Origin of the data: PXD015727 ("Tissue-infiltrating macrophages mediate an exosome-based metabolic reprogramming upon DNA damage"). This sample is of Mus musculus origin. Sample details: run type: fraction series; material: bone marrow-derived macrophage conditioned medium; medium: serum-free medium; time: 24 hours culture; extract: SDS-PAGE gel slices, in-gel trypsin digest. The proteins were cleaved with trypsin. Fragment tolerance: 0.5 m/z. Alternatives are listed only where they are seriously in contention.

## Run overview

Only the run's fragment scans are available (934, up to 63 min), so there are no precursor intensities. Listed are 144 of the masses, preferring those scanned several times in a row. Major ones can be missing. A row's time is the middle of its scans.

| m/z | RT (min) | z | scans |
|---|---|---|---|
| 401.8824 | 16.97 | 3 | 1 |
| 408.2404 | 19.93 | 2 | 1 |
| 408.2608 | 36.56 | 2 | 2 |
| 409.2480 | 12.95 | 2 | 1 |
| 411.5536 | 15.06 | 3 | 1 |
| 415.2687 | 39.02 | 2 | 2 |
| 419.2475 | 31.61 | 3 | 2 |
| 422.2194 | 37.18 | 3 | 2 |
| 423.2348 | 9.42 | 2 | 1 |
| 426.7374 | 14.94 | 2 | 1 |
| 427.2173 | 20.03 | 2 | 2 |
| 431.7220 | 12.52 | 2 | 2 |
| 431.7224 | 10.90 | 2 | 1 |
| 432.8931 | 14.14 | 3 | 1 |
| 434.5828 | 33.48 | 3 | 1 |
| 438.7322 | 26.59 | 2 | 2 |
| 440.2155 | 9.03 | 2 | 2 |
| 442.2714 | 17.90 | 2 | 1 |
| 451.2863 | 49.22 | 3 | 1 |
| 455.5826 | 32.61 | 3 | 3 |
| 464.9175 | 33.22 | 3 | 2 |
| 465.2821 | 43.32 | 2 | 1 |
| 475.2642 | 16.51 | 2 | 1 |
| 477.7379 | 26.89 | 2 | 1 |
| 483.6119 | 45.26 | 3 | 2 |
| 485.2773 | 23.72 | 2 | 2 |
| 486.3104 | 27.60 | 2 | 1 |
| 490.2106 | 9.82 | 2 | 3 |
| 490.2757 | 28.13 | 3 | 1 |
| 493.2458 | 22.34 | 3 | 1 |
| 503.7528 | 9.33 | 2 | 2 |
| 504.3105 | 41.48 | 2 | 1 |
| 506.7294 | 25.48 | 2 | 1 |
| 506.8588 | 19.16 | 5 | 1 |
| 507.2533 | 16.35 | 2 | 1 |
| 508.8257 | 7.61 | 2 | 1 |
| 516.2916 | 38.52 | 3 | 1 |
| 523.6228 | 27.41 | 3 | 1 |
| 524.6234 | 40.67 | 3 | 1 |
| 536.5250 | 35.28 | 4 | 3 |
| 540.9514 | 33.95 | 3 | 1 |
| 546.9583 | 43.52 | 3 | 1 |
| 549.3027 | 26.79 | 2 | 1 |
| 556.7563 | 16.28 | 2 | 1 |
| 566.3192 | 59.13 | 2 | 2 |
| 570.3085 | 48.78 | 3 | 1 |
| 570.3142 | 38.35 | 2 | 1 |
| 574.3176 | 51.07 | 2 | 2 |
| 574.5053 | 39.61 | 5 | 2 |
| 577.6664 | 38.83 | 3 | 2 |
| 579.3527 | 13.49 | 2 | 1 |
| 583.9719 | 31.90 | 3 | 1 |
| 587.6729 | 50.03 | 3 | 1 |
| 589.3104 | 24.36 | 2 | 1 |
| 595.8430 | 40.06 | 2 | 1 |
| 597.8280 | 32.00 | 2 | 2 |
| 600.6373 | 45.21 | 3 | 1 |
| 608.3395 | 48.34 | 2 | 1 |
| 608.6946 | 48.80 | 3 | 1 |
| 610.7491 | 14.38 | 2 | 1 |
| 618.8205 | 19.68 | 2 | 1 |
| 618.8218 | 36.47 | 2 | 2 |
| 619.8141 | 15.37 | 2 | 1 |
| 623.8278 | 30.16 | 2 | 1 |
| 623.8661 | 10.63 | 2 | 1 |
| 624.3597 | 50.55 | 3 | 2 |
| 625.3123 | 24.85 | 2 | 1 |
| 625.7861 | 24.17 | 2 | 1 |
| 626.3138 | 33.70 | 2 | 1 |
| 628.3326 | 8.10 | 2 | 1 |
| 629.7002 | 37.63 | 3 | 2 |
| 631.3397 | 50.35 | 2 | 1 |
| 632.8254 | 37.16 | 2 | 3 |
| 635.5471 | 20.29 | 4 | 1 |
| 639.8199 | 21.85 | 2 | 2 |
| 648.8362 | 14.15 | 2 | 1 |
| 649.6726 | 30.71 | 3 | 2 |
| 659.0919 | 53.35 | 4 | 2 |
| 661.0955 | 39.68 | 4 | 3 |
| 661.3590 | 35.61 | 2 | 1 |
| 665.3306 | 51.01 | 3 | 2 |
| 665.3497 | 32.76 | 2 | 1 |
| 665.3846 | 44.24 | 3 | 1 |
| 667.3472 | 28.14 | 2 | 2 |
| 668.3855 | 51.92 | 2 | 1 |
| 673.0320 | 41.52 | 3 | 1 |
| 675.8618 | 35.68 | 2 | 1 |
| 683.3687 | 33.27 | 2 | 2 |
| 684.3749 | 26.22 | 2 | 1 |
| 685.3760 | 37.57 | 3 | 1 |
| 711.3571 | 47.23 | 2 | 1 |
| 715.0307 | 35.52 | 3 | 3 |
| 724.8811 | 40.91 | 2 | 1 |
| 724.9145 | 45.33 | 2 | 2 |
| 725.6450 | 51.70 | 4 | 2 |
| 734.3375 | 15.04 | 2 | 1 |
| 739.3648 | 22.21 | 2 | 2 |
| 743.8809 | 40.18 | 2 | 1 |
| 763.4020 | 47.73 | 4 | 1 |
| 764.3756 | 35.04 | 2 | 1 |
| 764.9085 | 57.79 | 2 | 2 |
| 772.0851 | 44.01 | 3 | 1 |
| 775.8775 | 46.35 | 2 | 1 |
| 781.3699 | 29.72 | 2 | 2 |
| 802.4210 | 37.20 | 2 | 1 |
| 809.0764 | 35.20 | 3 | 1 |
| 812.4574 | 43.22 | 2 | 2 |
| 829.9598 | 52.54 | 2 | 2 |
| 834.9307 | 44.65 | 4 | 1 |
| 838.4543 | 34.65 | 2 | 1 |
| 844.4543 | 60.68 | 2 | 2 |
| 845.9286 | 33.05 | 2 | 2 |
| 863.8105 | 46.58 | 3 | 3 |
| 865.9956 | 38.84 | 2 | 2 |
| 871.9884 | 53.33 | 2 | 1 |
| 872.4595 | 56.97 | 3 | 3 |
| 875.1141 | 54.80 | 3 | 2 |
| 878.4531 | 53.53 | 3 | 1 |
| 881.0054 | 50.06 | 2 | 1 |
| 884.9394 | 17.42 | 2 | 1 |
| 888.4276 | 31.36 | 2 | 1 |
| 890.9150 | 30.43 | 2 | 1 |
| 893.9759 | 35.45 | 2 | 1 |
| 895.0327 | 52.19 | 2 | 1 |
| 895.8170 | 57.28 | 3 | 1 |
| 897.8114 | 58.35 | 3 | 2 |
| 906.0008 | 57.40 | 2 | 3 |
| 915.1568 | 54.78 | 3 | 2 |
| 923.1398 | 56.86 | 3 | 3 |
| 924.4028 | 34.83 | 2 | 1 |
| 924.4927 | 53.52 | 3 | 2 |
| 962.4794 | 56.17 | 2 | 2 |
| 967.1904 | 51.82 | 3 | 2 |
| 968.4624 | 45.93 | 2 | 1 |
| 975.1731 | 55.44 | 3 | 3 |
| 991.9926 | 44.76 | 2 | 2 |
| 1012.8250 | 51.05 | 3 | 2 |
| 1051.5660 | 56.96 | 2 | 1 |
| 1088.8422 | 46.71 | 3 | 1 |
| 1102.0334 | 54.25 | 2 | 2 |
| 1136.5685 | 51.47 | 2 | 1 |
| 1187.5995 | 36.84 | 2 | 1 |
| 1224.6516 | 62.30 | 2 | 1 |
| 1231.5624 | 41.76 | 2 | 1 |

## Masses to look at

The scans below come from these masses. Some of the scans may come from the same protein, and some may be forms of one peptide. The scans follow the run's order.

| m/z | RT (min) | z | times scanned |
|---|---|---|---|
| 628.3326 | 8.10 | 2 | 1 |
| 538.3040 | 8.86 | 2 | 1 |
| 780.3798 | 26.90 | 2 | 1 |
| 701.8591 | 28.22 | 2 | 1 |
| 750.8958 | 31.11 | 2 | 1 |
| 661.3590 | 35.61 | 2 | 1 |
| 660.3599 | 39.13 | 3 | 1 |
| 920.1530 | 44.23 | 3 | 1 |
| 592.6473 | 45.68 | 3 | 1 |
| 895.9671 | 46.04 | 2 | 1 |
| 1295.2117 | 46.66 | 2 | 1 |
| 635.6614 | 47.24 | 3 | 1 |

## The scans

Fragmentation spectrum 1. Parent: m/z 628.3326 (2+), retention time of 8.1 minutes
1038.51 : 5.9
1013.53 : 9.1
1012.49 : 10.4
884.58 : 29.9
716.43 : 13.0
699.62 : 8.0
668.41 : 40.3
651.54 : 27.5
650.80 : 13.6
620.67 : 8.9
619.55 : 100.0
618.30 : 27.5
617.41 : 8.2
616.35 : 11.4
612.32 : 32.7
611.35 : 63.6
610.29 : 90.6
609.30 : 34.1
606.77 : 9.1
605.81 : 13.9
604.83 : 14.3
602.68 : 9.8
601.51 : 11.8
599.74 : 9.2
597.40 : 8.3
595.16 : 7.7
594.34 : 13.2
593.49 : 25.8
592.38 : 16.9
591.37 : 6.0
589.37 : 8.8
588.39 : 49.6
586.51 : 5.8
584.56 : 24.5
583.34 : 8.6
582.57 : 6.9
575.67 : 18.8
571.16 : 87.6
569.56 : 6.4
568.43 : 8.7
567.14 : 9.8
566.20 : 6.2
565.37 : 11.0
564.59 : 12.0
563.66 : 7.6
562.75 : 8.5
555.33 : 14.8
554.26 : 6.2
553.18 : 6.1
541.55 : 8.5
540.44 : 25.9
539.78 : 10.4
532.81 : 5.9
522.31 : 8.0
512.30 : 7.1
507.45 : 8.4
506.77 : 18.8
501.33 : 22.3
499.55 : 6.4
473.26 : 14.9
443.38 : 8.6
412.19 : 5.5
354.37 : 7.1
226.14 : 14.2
First choice: DKKTDQPPQAK
Conf.: 0.90
Runners-up: none found
From: Heat shock 70 kDa protein 4 (Hspa4, Q61316)
Fragment ions:
* 619.55 = prec-18^2
* 571.16 = y10^2
* 588.39 = b5
* 668.41 = y6
* 884.58 = y8
* 540.44 = y5
* 473.26 = b4
* 226.14 = b2-18
* 716.43 = b6
* 1012.49 = y9
* 589.37 = b5 isotope
* 443.38 = y4
* 541.55 = y5 isotope
* 522.31 = y5-18
* 354.37 = b3-18
* 1038.51 = b9

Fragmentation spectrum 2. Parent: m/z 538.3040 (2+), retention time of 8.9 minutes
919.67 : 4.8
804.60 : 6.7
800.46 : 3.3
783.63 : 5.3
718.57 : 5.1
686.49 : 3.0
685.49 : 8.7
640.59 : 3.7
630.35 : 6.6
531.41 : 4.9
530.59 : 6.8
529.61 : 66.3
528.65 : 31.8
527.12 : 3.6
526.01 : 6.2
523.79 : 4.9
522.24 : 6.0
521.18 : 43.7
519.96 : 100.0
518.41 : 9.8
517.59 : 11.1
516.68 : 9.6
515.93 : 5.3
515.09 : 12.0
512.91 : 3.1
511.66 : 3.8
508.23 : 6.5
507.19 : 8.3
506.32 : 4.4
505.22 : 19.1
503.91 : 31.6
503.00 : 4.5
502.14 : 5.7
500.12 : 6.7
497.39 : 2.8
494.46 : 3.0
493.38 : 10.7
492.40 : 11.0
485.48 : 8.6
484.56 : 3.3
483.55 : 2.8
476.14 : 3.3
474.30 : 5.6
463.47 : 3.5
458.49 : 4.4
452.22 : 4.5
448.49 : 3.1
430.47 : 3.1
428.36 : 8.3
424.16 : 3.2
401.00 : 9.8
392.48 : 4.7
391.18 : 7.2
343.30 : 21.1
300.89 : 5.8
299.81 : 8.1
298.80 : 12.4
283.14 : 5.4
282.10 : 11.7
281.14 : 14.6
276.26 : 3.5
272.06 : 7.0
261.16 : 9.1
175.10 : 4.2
First choice: FKDKERPR
Conf.: 0.90
Runners-up: none found
From: Insulin-degrading enzyme (Ide, Q9JHR7)
Fragment ions:
* 529.61 = prec-18^2
* 343.30 = y5^2
* 401.00 = y6^2
* 685.49 = y5
* 428.36 = y3
* 391.18 = b3
* 272.06 = y2
* 804.60 = b6
* 630.35 = b5-18
* 175.10 = y1
* 276.26 = b2
* 800.46 = y6
* 686.49 = y5 isotope

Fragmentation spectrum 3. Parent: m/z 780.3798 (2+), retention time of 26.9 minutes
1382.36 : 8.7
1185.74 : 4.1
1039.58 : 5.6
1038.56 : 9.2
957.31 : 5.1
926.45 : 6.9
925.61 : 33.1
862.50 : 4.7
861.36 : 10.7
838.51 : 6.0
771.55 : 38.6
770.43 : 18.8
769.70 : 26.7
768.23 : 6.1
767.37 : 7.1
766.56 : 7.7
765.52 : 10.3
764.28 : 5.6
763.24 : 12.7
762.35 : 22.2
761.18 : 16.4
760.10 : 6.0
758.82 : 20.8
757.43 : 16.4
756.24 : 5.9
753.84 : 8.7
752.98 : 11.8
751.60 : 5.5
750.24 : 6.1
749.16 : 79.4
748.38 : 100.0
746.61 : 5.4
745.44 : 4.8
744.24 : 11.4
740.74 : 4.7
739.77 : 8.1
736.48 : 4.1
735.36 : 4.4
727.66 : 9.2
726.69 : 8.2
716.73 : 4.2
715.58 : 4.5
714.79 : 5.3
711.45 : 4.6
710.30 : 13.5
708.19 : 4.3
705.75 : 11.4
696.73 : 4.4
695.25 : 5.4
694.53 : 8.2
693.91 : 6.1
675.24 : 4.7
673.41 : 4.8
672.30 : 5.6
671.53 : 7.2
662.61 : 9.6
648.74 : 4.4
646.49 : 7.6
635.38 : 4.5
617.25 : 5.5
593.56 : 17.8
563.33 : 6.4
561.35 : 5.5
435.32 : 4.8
First choice: TASDFISKM[Oxidation]QYPR
Conf.: 0.99
Runners-up: none found
From: Gelsolin (Gsn, P13020)
Fragment ions:
* 771.55 = prec-18^2
* 925.61 = y7
* 593.56 = y9^2
* 710.30 = y5
* 1038.56 = y8
* 694.53 = y11^2
* 926.45 = y7 isotope
* 563.33 = y4
* 838.51 = y6
* 1039.58 = y8 isotope
* 617.25 = b6-18
* 435.32 = y3
* 711.45 = y5 isotope
* 635.38 = b6
* 1185.74 = y9

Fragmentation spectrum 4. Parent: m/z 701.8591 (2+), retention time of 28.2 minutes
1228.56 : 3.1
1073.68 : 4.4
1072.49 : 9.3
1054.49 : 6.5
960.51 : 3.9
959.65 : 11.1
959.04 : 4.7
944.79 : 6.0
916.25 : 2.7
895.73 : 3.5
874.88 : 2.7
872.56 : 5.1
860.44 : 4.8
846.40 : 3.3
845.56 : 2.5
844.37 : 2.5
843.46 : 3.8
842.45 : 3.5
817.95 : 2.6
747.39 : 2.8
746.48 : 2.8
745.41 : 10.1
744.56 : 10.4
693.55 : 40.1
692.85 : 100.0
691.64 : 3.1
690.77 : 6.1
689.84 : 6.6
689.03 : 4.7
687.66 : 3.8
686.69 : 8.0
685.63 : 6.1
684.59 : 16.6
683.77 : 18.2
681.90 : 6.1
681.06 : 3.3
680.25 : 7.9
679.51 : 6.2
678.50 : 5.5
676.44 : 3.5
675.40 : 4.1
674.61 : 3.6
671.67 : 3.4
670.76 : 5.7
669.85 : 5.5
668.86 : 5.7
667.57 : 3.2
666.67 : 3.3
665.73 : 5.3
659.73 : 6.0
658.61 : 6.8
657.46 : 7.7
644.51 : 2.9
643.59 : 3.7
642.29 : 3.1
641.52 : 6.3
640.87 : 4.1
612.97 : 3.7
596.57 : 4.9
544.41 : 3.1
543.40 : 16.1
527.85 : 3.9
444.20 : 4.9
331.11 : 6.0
First choice: ADGSLM[Oxidation]DPRVGIR
Conf.: 0.90
Runners-up: none found
From: Mitogen-activated protein kinase-binding protein 1 (Mapkbp1, Q6NS57)
Fragment ions:
* 692.85 = prec-18^2
* 959.65 = y8
* 1072.49 = y9
* 331.11 = b4
* 1073.68 = y9 isotope
* 960.51 = y8 isotope
* 1228.56 = b12

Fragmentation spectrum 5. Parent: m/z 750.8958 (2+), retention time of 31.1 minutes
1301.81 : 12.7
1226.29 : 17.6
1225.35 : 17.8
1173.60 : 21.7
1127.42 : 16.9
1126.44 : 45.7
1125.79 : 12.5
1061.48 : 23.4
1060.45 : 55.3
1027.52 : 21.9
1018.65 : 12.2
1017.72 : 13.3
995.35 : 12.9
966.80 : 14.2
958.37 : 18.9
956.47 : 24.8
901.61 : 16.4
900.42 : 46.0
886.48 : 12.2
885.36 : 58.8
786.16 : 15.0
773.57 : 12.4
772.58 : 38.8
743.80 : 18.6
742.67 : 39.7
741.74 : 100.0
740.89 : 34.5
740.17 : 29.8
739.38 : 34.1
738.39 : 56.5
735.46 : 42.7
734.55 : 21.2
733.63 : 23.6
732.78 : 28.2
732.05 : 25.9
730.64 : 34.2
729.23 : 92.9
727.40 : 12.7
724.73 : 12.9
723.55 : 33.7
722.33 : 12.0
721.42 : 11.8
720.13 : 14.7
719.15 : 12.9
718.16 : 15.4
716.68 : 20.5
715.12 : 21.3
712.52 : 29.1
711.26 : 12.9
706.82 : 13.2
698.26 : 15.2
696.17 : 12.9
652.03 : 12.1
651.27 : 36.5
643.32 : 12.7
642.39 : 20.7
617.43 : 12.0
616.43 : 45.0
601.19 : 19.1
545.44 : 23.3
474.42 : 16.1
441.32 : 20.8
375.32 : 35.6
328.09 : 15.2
First choice: AQKLC[Carbamidomethyl]KNDPEGIK
Conf.: 0.99
Runners-up: none found
From: E3 ubiquitin-protein ligase TTC3 (Ttc3, O88196)
Fragment ions:
* 741.74 = prec-18^2
* 729.23 = b6
* 1060.45 = y9
* 900.42 = y8
* 772.58 = y7
* 651.27 = y11^2
* 1061.48 = y9 isotope
* 1173.60 = y10
* 441.32 = b4
* 601.19 = b5
* 958.37 = b8
* 901.61 = y8 isotope
* 328.09 = b3
* 711.26 = b6-18
* 1301.81 = y11
* 773.57 = y7 isotope

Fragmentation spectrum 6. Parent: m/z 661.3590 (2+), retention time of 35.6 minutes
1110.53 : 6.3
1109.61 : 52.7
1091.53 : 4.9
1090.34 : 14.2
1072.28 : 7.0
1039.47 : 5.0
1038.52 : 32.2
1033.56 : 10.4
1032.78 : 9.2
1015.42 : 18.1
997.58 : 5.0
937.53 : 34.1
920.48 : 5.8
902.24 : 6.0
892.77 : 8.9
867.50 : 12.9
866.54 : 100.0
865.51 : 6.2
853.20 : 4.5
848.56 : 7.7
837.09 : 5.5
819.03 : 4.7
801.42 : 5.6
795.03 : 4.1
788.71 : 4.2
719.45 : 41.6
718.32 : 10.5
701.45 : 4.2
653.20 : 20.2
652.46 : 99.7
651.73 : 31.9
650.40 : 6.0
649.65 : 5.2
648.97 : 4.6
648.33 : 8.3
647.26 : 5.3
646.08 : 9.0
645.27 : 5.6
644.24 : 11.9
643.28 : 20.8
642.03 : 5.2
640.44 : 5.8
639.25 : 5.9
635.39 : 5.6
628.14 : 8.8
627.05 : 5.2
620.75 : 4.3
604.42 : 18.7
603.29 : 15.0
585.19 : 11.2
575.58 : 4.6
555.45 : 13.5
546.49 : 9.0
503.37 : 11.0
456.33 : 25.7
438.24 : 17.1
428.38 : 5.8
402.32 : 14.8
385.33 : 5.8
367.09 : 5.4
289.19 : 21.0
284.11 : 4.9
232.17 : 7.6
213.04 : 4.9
First choice: VLATAFDTTLGGR
Conf.: 0.99
Runners-up: none found
From: Heat shock 70 kDa protein 4 (Hspa4, Q61316)
Fragment ions:
* 866.54 = y8
* 652.46 = prec-18^2
* 1109.61 = y11
* 719.45 = y7
* 937.53 = y9
* 1038.52 = y10
* 456.33 = b5
* 289.19 = y3
* 604.42 = y6
* 438.24 = b5-18
* 402.32 = y4
* 555.45 = y11^2
* 867.50 = y8 isotope
* 503.37 = y5
* 718.32 = b7
* 1033.56 = b10
* 546.49 = y11-18^2
* 848.56 = y8-18
* 232.17 = y2
* 1110.53 = y11 isotope
* 428.38 = a5
* 385.33 = b4
* 801.42 = b8-18
* 1039.47 = y10 isotope
* 284.11 = b3
* 701.45 = y7-18

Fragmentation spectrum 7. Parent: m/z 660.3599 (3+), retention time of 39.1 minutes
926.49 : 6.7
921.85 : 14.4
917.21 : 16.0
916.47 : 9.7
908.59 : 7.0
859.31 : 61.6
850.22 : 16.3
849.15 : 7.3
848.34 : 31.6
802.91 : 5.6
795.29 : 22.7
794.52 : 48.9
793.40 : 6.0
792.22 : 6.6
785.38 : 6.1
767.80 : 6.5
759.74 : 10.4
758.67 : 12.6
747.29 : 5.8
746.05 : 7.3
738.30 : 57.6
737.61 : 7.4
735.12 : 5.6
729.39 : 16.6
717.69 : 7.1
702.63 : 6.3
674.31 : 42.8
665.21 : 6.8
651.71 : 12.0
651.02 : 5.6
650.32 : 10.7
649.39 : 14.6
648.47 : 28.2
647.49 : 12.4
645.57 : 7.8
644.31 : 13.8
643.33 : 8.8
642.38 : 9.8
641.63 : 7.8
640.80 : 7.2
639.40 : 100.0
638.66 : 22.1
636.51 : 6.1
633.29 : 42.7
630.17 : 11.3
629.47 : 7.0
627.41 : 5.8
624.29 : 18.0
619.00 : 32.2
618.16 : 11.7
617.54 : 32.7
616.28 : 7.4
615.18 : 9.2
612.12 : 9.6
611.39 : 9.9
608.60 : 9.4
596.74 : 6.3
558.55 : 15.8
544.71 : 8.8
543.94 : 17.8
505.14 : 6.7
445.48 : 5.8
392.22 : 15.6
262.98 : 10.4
First choice: M[Oxidation]DELQLFRGDTVLLKGK
Conf.: 0.99
Runners-up: none found
From: Transitional endoplasmic reticulum ATPase (Vcp, Q01853)
Fragment ions:
* 859.31 = y15^2
* 738.30 = y13^2
* 794.52 = y14^2
* 674.31 = y12^2
* 633.29 = b5
* 617.54 = y11^2
* 543.94 = y10^2
* 850.22 = y15-18^2
* 558.55 = y5
* 392.22 = b3
* 758.67 = y7
* 262.98 = b2
* 611.39 = b10^2
* 916.47 = y16^2
* 608.60 = y11-18^2
* 445.48 = y4

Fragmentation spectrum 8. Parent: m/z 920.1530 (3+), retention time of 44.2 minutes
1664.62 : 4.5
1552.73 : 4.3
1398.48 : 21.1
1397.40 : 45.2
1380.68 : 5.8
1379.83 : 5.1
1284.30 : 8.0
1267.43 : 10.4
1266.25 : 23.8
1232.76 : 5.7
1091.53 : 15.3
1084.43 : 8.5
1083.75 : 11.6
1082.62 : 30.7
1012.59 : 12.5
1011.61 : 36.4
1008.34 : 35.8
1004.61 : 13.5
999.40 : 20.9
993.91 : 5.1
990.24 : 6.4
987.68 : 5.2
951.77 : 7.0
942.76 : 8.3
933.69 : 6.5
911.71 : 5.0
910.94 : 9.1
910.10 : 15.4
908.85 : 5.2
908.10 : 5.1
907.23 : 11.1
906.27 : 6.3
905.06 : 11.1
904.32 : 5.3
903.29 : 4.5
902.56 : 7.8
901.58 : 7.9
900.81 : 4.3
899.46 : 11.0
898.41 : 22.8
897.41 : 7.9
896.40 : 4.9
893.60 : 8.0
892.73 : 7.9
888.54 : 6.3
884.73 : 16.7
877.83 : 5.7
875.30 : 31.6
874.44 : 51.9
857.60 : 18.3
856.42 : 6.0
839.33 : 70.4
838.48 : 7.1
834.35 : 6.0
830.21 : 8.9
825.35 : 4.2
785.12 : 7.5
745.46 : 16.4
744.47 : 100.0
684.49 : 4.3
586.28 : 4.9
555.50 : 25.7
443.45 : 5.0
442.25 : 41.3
First choice: ILKETVTLLAPNC[Carbamidomethyl]DVSFIPSVDGGGR
Conf.: 0.90
Runners-up: none found
From: Hexokinase-3 (Hk3, Q3TRM8)
Fragment ions:
* 744.47 = y8
* 839.33 = y16^2
* 874.44 = y17^2
* 1011.61 = b9
* 1008.34 = b18^2
* 1082.62 = b10
* 898.41 = b8
* 999.40 = b18-18^2 or b18-17^2
* 857.60 = y9
* 745.46 = y8 isotope
* 1091.53 = y11
* 1004.61 = y10
* 1012.59 = b9 isotope
* 1083.75 = b10 isotope
* 899.46 = b8 isotope
* 830.21 = y16-18^2 or y16-17^2
* 942.76 = b17-18^2
* 785.12 = b14^2
* 951.77 = b17^2
* 834.35 = b15^2
* 877.83 = b16^2
* 987.68 = y19^2
* 684.49 = b6

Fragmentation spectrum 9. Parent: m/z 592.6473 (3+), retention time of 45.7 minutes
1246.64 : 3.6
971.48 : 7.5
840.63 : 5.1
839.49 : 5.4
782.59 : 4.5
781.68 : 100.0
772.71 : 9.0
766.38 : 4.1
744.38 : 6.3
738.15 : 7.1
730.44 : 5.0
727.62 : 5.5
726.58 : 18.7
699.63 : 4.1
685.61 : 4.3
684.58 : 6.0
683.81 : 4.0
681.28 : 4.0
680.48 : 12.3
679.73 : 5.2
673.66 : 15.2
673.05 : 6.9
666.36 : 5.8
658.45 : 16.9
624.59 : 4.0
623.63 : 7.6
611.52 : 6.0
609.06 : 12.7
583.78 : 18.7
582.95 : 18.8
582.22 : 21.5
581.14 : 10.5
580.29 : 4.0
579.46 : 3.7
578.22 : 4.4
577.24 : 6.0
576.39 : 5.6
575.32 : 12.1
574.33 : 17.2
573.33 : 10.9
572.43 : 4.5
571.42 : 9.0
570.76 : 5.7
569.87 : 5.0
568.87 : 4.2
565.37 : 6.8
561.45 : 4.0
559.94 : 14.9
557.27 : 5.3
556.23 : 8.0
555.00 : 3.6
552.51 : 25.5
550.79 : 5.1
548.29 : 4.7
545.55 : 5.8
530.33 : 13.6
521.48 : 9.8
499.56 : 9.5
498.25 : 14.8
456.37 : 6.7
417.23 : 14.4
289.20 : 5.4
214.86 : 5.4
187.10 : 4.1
First choice: DVSEELGKLFQIQNR
Conf.: 0.99
Runners-up: none found
From: Antiviral innate immune response receptor RIG-I (Rigi, Q6Q899)
Fragment ions:
* 781.68 = y13^2
* 552.51 = y9^2
* 658.45 = y5
* 673.66 = y11^2
* 559.94 = b10^2
* 417.23 = y3
* 530.33 = y4
* 609.06 = y10^2
* 680.48 = b12^2
* 521.48 = y13^3
* 772.71 = y13-18^2
* 971.48 = b9
* 738.15 = y12^2
* 744.38 = b13^2
* 289.20 = y2
* 730.44 = b7
* 187.10 = a2
* 1246.64 = b11

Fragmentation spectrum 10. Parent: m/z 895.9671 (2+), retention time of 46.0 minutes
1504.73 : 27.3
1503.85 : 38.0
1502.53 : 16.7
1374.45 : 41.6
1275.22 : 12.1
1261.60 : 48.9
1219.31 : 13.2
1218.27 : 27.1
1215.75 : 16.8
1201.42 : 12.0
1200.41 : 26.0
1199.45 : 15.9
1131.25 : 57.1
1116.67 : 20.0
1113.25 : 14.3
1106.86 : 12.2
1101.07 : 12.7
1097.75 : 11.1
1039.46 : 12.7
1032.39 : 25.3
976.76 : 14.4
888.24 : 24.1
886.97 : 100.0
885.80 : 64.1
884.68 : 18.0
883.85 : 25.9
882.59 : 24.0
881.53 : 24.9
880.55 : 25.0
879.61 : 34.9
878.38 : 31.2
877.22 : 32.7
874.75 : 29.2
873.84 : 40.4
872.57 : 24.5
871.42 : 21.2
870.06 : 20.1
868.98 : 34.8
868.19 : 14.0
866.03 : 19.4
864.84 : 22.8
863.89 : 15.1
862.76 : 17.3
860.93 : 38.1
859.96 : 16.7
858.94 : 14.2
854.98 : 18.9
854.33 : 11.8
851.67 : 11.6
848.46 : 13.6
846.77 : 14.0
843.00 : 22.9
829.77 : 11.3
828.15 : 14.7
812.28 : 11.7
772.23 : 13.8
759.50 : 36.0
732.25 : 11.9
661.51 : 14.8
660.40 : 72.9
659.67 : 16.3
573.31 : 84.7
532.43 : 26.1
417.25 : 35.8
First choice: IESFVVEDIVSGVQNR
Conf.: 0.99
Runners-up: none found
From: Antiviral innate immune response receptor RIG-I (Rigi, Q6Q899)
Fragment ions:
* 886.97 = prec-18^2
* 573.31 = y5
* 660.40 = y6
* 1374.45 = b13
* 759.50 = y7
* 417.25 = y3
* 1200.41 = b11-18
* 1032.39 = b9
* 872.57 = y8
* 1116.67 = y10
* 1215.75 = y11
* 1502.53 = b14
* 661.51 = y6 isotope
* 1201.42 = b11-18 isotope
* 854.33 = y8-18

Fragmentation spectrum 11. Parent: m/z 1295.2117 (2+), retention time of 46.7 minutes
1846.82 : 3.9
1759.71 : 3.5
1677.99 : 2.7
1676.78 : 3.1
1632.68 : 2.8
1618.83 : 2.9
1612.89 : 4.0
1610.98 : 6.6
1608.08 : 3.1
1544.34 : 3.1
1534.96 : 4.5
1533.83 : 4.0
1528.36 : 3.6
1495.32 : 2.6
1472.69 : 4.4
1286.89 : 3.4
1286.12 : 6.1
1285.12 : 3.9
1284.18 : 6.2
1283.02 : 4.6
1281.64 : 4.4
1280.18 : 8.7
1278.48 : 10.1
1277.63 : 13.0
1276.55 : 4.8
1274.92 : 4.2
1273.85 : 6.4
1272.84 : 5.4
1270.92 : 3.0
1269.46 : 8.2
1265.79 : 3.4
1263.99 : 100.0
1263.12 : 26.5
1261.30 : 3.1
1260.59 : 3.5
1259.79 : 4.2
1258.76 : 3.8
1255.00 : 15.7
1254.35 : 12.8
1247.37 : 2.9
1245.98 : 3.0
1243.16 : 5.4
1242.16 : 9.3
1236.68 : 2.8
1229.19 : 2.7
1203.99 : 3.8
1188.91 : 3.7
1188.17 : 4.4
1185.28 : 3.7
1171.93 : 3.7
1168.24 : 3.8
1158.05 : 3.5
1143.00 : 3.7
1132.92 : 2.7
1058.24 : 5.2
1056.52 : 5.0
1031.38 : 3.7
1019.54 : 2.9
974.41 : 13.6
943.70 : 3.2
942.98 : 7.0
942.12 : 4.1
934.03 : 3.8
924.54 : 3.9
First choice: TLTIVDTGIGM[Oxidation]TKADLINNLGTIAK
Conf.: 0.45
Runners-up: TLTLVDTGIGM[Oxidation]TKADLINNLGTIAK (prob. 0.45)
Mass alone cannot separate the I and L versions.
From: Heat shock protein HSP 90-beta (Hsp90ab1, P11499) (or a close relative)
Fragment ions (first sequence):
* 974.41 = y19^2
* 1056.52 = y10
* 1534.96 = b15 isotope
* 1533.83 = b15

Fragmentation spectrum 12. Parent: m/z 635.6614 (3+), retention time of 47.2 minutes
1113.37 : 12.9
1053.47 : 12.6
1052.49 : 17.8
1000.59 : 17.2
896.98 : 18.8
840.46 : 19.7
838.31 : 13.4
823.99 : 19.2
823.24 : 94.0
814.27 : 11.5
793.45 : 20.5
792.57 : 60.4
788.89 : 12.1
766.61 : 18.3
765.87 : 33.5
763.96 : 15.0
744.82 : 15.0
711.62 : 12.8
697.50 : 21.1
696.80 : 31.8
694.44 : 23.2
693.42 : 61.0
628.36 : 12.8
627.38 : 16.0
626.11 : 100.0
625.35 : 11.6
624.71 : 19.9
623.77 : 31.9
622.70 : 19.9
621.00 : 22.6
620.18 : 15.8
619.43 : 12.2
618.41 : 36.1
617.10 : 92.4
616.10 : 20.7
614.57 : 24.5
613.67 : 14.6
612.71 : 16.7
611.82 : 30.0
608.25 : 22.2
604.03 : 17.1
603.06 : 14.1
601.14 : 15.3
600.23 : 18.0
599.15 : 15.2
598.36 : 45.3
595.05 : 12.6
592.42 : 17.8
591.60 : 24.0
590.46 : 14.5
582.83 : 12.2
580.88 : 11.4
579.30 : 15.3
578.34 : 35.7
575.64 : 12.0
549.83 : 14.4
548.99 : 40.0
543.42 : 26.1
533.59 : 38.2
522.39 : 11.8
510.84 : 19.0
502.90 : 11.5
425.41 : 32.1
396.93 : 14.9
First choice: LFDHIVDC[Carbamidomethyl]IVDFQKR
Conf.: 0.99
Runners-up: none found
From: Hexokinase-3 (Hk3, Q3TRM8)
Fragment ions:
* 626.11 = b5
* 823.24 = y13^2
* 693.42 = y5
* 792.57 = y6
* 533.59 = y8^2
* 578.34 = y4
* 765.87 = y12^2
* 696.80 = y11^2
* 694.44 = y5 isotope
* 608.25 = b5-18
* 793.45 = y6 isotope
* 840.46 = b7
* 1000.59 = b8
* 579.30 = y4 isotope
* 396.93 = y6^2

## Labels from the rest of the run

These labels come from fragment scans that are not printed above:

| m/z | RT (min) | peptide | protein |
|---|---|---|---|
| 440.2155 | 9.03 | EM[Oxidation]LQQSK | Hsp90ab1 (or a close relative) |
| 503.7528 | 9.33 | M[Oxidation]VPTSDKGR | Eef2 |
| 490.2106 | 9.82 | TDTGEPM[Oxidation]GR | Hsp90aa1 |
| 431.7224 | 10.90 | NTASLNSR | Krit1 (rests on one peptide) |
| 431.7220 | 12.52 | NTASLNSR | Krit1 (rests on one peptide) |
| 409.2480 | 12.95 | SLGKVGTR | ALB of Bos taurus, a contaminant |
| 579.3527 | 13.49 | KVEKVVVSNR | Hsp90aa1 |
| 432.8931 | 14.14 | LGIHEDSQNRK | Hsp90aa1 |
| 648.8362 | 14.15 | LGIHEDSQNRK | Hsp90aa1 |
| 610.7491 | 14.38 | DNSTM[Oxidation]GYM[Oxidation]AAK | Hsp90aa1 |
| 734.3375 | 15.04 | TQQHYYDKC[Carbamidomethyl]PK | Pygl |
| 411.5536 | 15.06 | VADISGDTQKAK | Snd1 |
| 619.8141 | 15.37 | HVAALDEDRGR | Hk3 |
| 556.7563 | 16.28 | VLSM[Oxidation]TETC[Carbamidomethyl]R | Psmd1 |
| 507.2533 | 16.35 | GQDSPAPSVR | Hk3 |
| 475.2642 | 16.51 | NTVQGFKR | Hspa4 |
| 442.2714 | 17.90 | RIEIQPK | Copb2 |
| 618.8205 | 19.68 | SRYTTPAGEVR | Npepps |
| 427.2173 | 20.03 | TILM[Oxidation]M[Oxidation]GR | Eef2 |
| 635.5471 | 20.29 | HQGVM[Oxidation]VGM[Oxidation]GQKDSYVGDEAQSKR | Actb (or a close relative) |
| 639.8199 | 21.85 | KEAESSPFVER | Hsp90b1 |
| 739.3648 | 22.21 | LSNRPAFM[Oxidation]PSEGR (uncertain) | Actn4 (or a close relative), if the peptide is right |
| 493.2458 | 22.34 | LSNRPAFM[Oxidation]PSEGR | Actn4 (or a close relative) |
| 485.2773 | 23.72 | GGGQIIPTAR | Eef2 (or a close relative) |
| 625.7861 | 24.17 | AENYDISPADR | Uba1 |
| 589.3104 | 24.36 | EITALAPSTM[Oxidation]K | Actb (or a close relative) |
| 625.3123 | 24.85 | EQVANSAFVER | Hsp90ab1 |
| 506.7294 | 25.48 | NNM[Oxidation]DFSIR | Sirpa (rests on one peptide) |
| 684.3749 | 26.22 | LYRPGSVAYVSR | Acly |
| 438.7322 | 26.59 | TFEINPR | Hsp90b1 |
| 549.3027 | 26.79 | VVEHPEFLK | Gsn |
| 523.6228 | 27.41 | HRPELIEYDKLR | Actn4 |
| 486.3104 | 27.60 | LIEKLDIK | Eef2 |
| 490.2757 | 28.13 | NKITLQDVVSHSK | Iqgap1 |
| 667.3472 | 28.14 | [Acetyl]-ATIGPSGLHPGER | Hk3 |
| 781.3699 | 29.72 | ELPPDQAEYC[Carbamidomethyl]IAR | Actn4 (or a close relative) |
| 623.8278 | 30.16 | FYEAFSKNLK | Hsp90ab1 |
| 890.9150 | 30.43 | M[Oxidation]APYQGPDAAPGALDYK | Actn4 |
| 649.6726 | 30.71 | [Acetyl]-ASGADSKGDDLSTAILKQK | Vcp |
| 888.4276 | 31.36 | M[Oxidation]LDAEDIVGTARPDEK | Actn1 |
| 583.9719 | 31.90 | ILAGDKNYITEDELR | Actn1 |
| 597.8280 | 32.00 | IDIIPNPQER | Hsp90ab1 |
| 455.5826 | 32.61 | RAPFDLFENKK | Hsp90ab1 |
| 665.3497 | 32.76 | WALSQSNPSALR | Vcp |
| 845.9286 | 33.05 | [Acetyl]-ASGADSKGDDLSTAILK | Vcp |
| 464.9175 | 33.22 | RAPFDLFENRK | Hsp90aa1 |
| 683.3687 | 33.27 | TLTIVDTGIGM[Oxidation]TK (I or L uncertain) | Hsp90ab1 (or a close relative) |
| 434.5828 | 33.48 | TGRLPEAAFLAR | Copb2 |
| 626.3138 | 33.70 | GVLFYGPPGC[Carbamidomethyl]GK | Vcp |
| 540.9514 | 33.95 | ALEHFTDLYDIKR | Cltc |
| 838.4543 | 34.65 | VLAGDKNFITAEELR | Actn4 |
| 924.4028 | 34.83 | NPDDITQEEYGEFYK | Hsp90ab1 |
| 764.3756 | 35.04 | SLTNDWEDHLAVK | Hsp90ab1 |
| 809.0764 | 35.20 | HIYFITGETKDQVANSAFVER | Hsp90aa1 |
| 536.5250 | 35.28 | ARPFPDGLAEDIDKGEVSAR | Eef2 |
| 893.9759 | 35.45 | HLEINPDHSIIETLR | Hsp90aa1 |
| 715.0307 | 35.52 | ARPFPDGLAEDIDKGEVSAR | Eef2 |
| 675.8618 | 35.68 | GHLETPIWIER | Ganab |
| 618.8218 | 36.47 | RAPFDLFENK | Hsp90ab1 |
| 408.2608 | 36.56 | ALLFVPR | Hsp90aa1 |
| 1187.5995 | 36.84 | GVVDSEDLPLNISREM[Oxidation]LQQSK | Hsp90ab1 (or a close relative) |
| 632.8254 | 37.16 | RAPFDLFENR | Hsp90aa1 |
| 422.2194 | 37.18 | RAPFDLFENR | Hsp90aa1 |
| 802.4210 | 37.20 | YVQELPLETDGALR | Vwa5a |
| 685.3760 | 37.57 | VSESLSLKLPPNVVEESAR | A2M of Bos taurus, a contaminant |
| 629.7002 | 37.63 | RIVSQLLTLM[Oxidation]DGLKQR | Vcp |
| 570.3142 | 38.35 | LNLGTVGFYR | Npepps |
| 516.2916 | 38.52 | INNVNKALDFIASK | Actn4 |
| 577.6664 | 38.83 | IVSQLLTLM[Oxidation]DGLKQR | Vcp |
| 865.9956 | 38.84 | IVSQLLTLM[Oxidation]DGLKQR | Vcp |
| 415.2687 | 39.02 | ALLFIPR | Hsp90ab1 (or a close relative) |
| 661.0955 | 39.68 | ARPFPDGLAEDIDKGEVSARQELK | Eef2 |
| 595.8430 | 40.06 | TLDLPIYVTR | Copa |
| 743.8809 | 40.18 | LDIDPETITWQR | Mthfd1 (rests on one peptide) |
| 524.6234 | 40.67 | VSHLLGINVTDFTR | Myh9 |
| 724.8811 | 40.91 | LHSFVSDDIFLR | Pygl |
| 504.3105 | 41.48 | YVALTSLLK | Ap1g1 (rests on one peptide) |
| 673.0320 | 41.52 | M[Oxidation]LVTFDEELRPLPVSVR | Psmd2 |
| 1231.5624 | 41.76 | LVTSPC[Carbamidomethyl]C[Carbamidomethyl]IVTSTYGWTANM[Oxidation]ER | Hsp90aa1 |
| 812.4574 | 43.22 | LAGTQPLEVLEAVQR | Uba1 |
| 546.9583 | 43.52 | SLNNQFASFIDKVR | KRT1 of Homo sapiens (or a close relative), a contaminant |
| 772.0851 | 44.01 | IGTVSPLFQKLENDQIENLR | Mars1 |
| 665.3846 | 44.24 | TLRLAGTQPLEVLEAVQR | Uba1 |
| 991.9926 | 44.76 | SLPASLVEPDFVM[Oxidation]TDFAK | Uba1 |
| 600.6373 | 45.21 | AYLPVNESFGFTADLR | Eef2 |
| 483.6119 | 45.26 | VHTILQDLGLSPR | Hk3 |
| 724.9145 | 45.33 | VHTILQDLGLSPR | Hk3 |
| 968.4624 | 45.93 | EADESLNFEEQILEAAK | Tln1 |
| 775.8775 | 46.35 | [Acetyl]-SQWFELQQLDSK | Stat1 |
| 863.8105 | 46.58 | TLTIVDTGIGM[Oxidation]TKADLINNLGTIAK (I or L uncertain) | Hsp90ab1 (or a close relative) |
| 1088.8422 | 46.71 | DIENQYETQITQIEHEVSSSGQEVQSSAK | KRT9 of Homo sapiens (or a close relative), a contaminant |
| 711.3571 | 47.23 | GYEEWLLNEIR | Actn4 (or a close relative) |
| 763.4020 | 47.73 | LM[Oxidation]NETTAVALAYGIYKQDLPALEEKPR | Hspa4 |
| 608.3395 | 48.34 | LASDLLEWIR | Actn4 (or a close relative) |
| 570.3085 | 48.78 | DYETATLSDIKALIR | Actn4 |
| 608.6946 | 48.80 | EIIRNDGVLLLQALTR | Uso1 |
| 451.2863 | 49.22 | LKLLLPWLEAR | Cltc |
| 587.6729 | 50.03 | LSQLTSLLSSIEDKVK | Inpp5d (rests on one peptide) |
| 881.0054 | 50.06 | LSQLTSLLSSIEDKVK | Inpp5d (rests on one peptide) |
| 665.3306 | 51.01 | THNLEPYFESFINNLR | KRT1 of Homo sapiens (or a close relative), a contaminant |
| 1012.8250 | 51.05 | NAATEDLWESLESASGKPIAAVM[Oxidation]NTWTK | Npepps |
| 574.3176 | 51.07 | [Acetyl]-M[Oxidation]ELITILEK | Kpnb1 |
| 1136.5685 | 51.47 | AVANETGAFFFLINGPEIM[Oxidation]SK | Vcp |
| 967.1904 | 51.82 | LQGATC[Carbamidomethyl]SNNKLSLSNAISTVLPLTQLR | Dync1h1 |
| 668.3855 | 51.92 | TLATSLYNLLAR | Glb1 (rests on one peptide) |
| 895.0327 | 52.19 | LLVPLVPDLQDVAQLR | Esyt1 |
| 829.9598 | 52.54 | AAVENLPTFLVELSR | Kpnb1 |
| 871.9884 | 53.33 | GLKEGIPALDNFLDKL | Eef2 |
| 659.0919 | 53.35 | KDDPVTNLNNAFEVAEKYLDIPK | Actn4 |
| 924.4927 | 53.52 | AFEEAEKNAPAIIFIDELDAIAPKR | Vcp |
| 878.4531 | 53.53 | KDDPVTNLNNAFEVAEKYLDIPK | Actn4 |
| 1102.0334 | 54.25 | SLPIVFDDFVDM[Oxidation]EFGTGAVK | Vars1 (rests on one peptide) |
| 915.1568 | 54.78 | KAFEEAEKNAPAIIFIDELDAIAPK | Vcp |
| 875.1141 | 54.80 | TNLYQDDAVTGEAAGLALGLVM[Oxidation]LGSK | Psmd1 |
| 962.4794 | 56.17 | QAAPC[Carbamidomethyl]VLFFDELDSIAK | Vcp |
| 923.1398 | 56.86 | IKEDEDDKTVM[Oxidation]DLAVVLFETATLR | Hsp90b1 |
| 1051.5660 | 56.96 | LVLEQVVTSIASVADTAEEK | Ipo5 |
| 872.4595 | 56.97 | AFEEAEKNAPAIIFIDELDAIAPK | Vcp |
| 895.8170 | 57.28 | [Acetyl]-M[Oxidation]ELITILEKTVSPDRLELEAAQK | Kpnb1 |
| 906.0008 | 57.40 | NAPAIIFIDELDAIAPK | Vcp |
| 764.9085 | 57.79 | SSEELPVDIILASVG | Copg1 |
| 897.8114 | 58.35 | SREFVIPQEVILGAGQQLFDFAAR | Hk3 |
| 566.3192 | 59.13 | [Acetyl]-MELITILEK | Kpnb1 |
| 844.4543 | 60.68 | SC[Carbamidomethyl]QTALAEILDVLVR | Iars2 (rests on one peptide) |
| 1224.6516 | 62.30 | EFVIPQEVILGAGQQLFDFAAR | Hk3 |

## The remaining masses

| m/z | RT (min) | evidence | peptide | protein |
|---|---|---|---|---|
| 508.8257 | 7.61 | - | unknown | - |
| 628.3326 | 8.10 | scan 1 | DKKTDQPPQAK | Hspa4 |
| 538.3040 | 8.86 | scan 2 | FKDKERPR | Ide |
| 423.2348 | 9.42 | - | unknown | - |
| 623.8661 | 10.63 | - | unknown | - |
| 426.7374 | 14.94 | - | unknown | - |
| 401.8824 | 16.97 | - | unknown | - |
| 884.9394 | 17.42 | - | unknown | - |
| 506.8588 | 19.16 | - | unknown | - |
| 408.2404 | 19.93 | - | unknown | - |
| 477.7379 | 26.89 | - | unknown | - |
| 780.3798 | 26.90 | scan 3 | TASDFISKM[Oxidation]QYPR | Gsn |
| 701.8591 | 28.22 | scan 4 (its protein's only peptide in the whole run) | ADGSLM[Oxidation]DPRVGIR | Mapkbp1 (rests on one peptide) |
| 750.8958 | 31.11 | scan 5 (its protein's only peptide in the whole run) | AQKLC[Carbamidomethyl]KNDPEGIK | Ttc3 (rests on one peptide) |
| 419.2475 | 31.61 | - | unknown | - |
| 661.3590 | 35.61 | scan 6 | VLATAFDTTLGGR | Hspa4 |
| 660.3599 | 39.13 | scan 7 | M[Oxidation]DELQLFRGDTVLLKGK | Vcp |
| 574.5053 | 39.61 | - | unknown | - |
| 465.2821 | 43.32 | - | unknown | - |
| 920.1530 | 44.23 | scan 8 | ILKETVTLLAPNC[Carbamidomethyl]DVSFIPSVDGGGR | Hk3 |
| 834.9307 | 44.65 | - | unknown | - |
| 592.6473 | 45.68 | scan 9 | DVSEELGKLFQIQNR | Rigi |
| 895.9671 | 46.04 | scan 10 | IESFVVEDIVSGVQNR | Rigi |
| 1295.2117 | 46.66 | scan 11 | TLTIVDTGIGM[Oxidation]TKADLINNLGTIAK (I or L uncertain) | Hsp90ab1 (or a close relative) |
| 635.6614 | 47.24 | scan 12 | LFDHIVDC[Carbamidomethyl]IVDFQKR | Hk3 |
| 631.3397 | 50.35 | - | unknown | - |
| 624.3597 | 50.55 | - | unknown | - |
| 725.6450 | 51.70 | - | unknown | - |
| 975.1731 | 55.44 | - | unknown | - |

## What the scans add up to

- Scans 1 and 6: 2 peptides of Heat shock 70 kDa protein 4 (Hspa4, Q61316). These scans cover residues 222-234 and 560-570 of its 841 residues.
- Scans 8 and 12: 2 peptides of Hexokinase-3 (Hk3, Q3TRM8). These scans cover residues 437-462 and 579-593 of its 922 residues.
- Scans 9 and 10: 2 peptides of Antiviral innate immune response receptor RIG-I (Rigi, Q6Q899). These scans cover residues 489-503 and 890-905 of its 926 residues.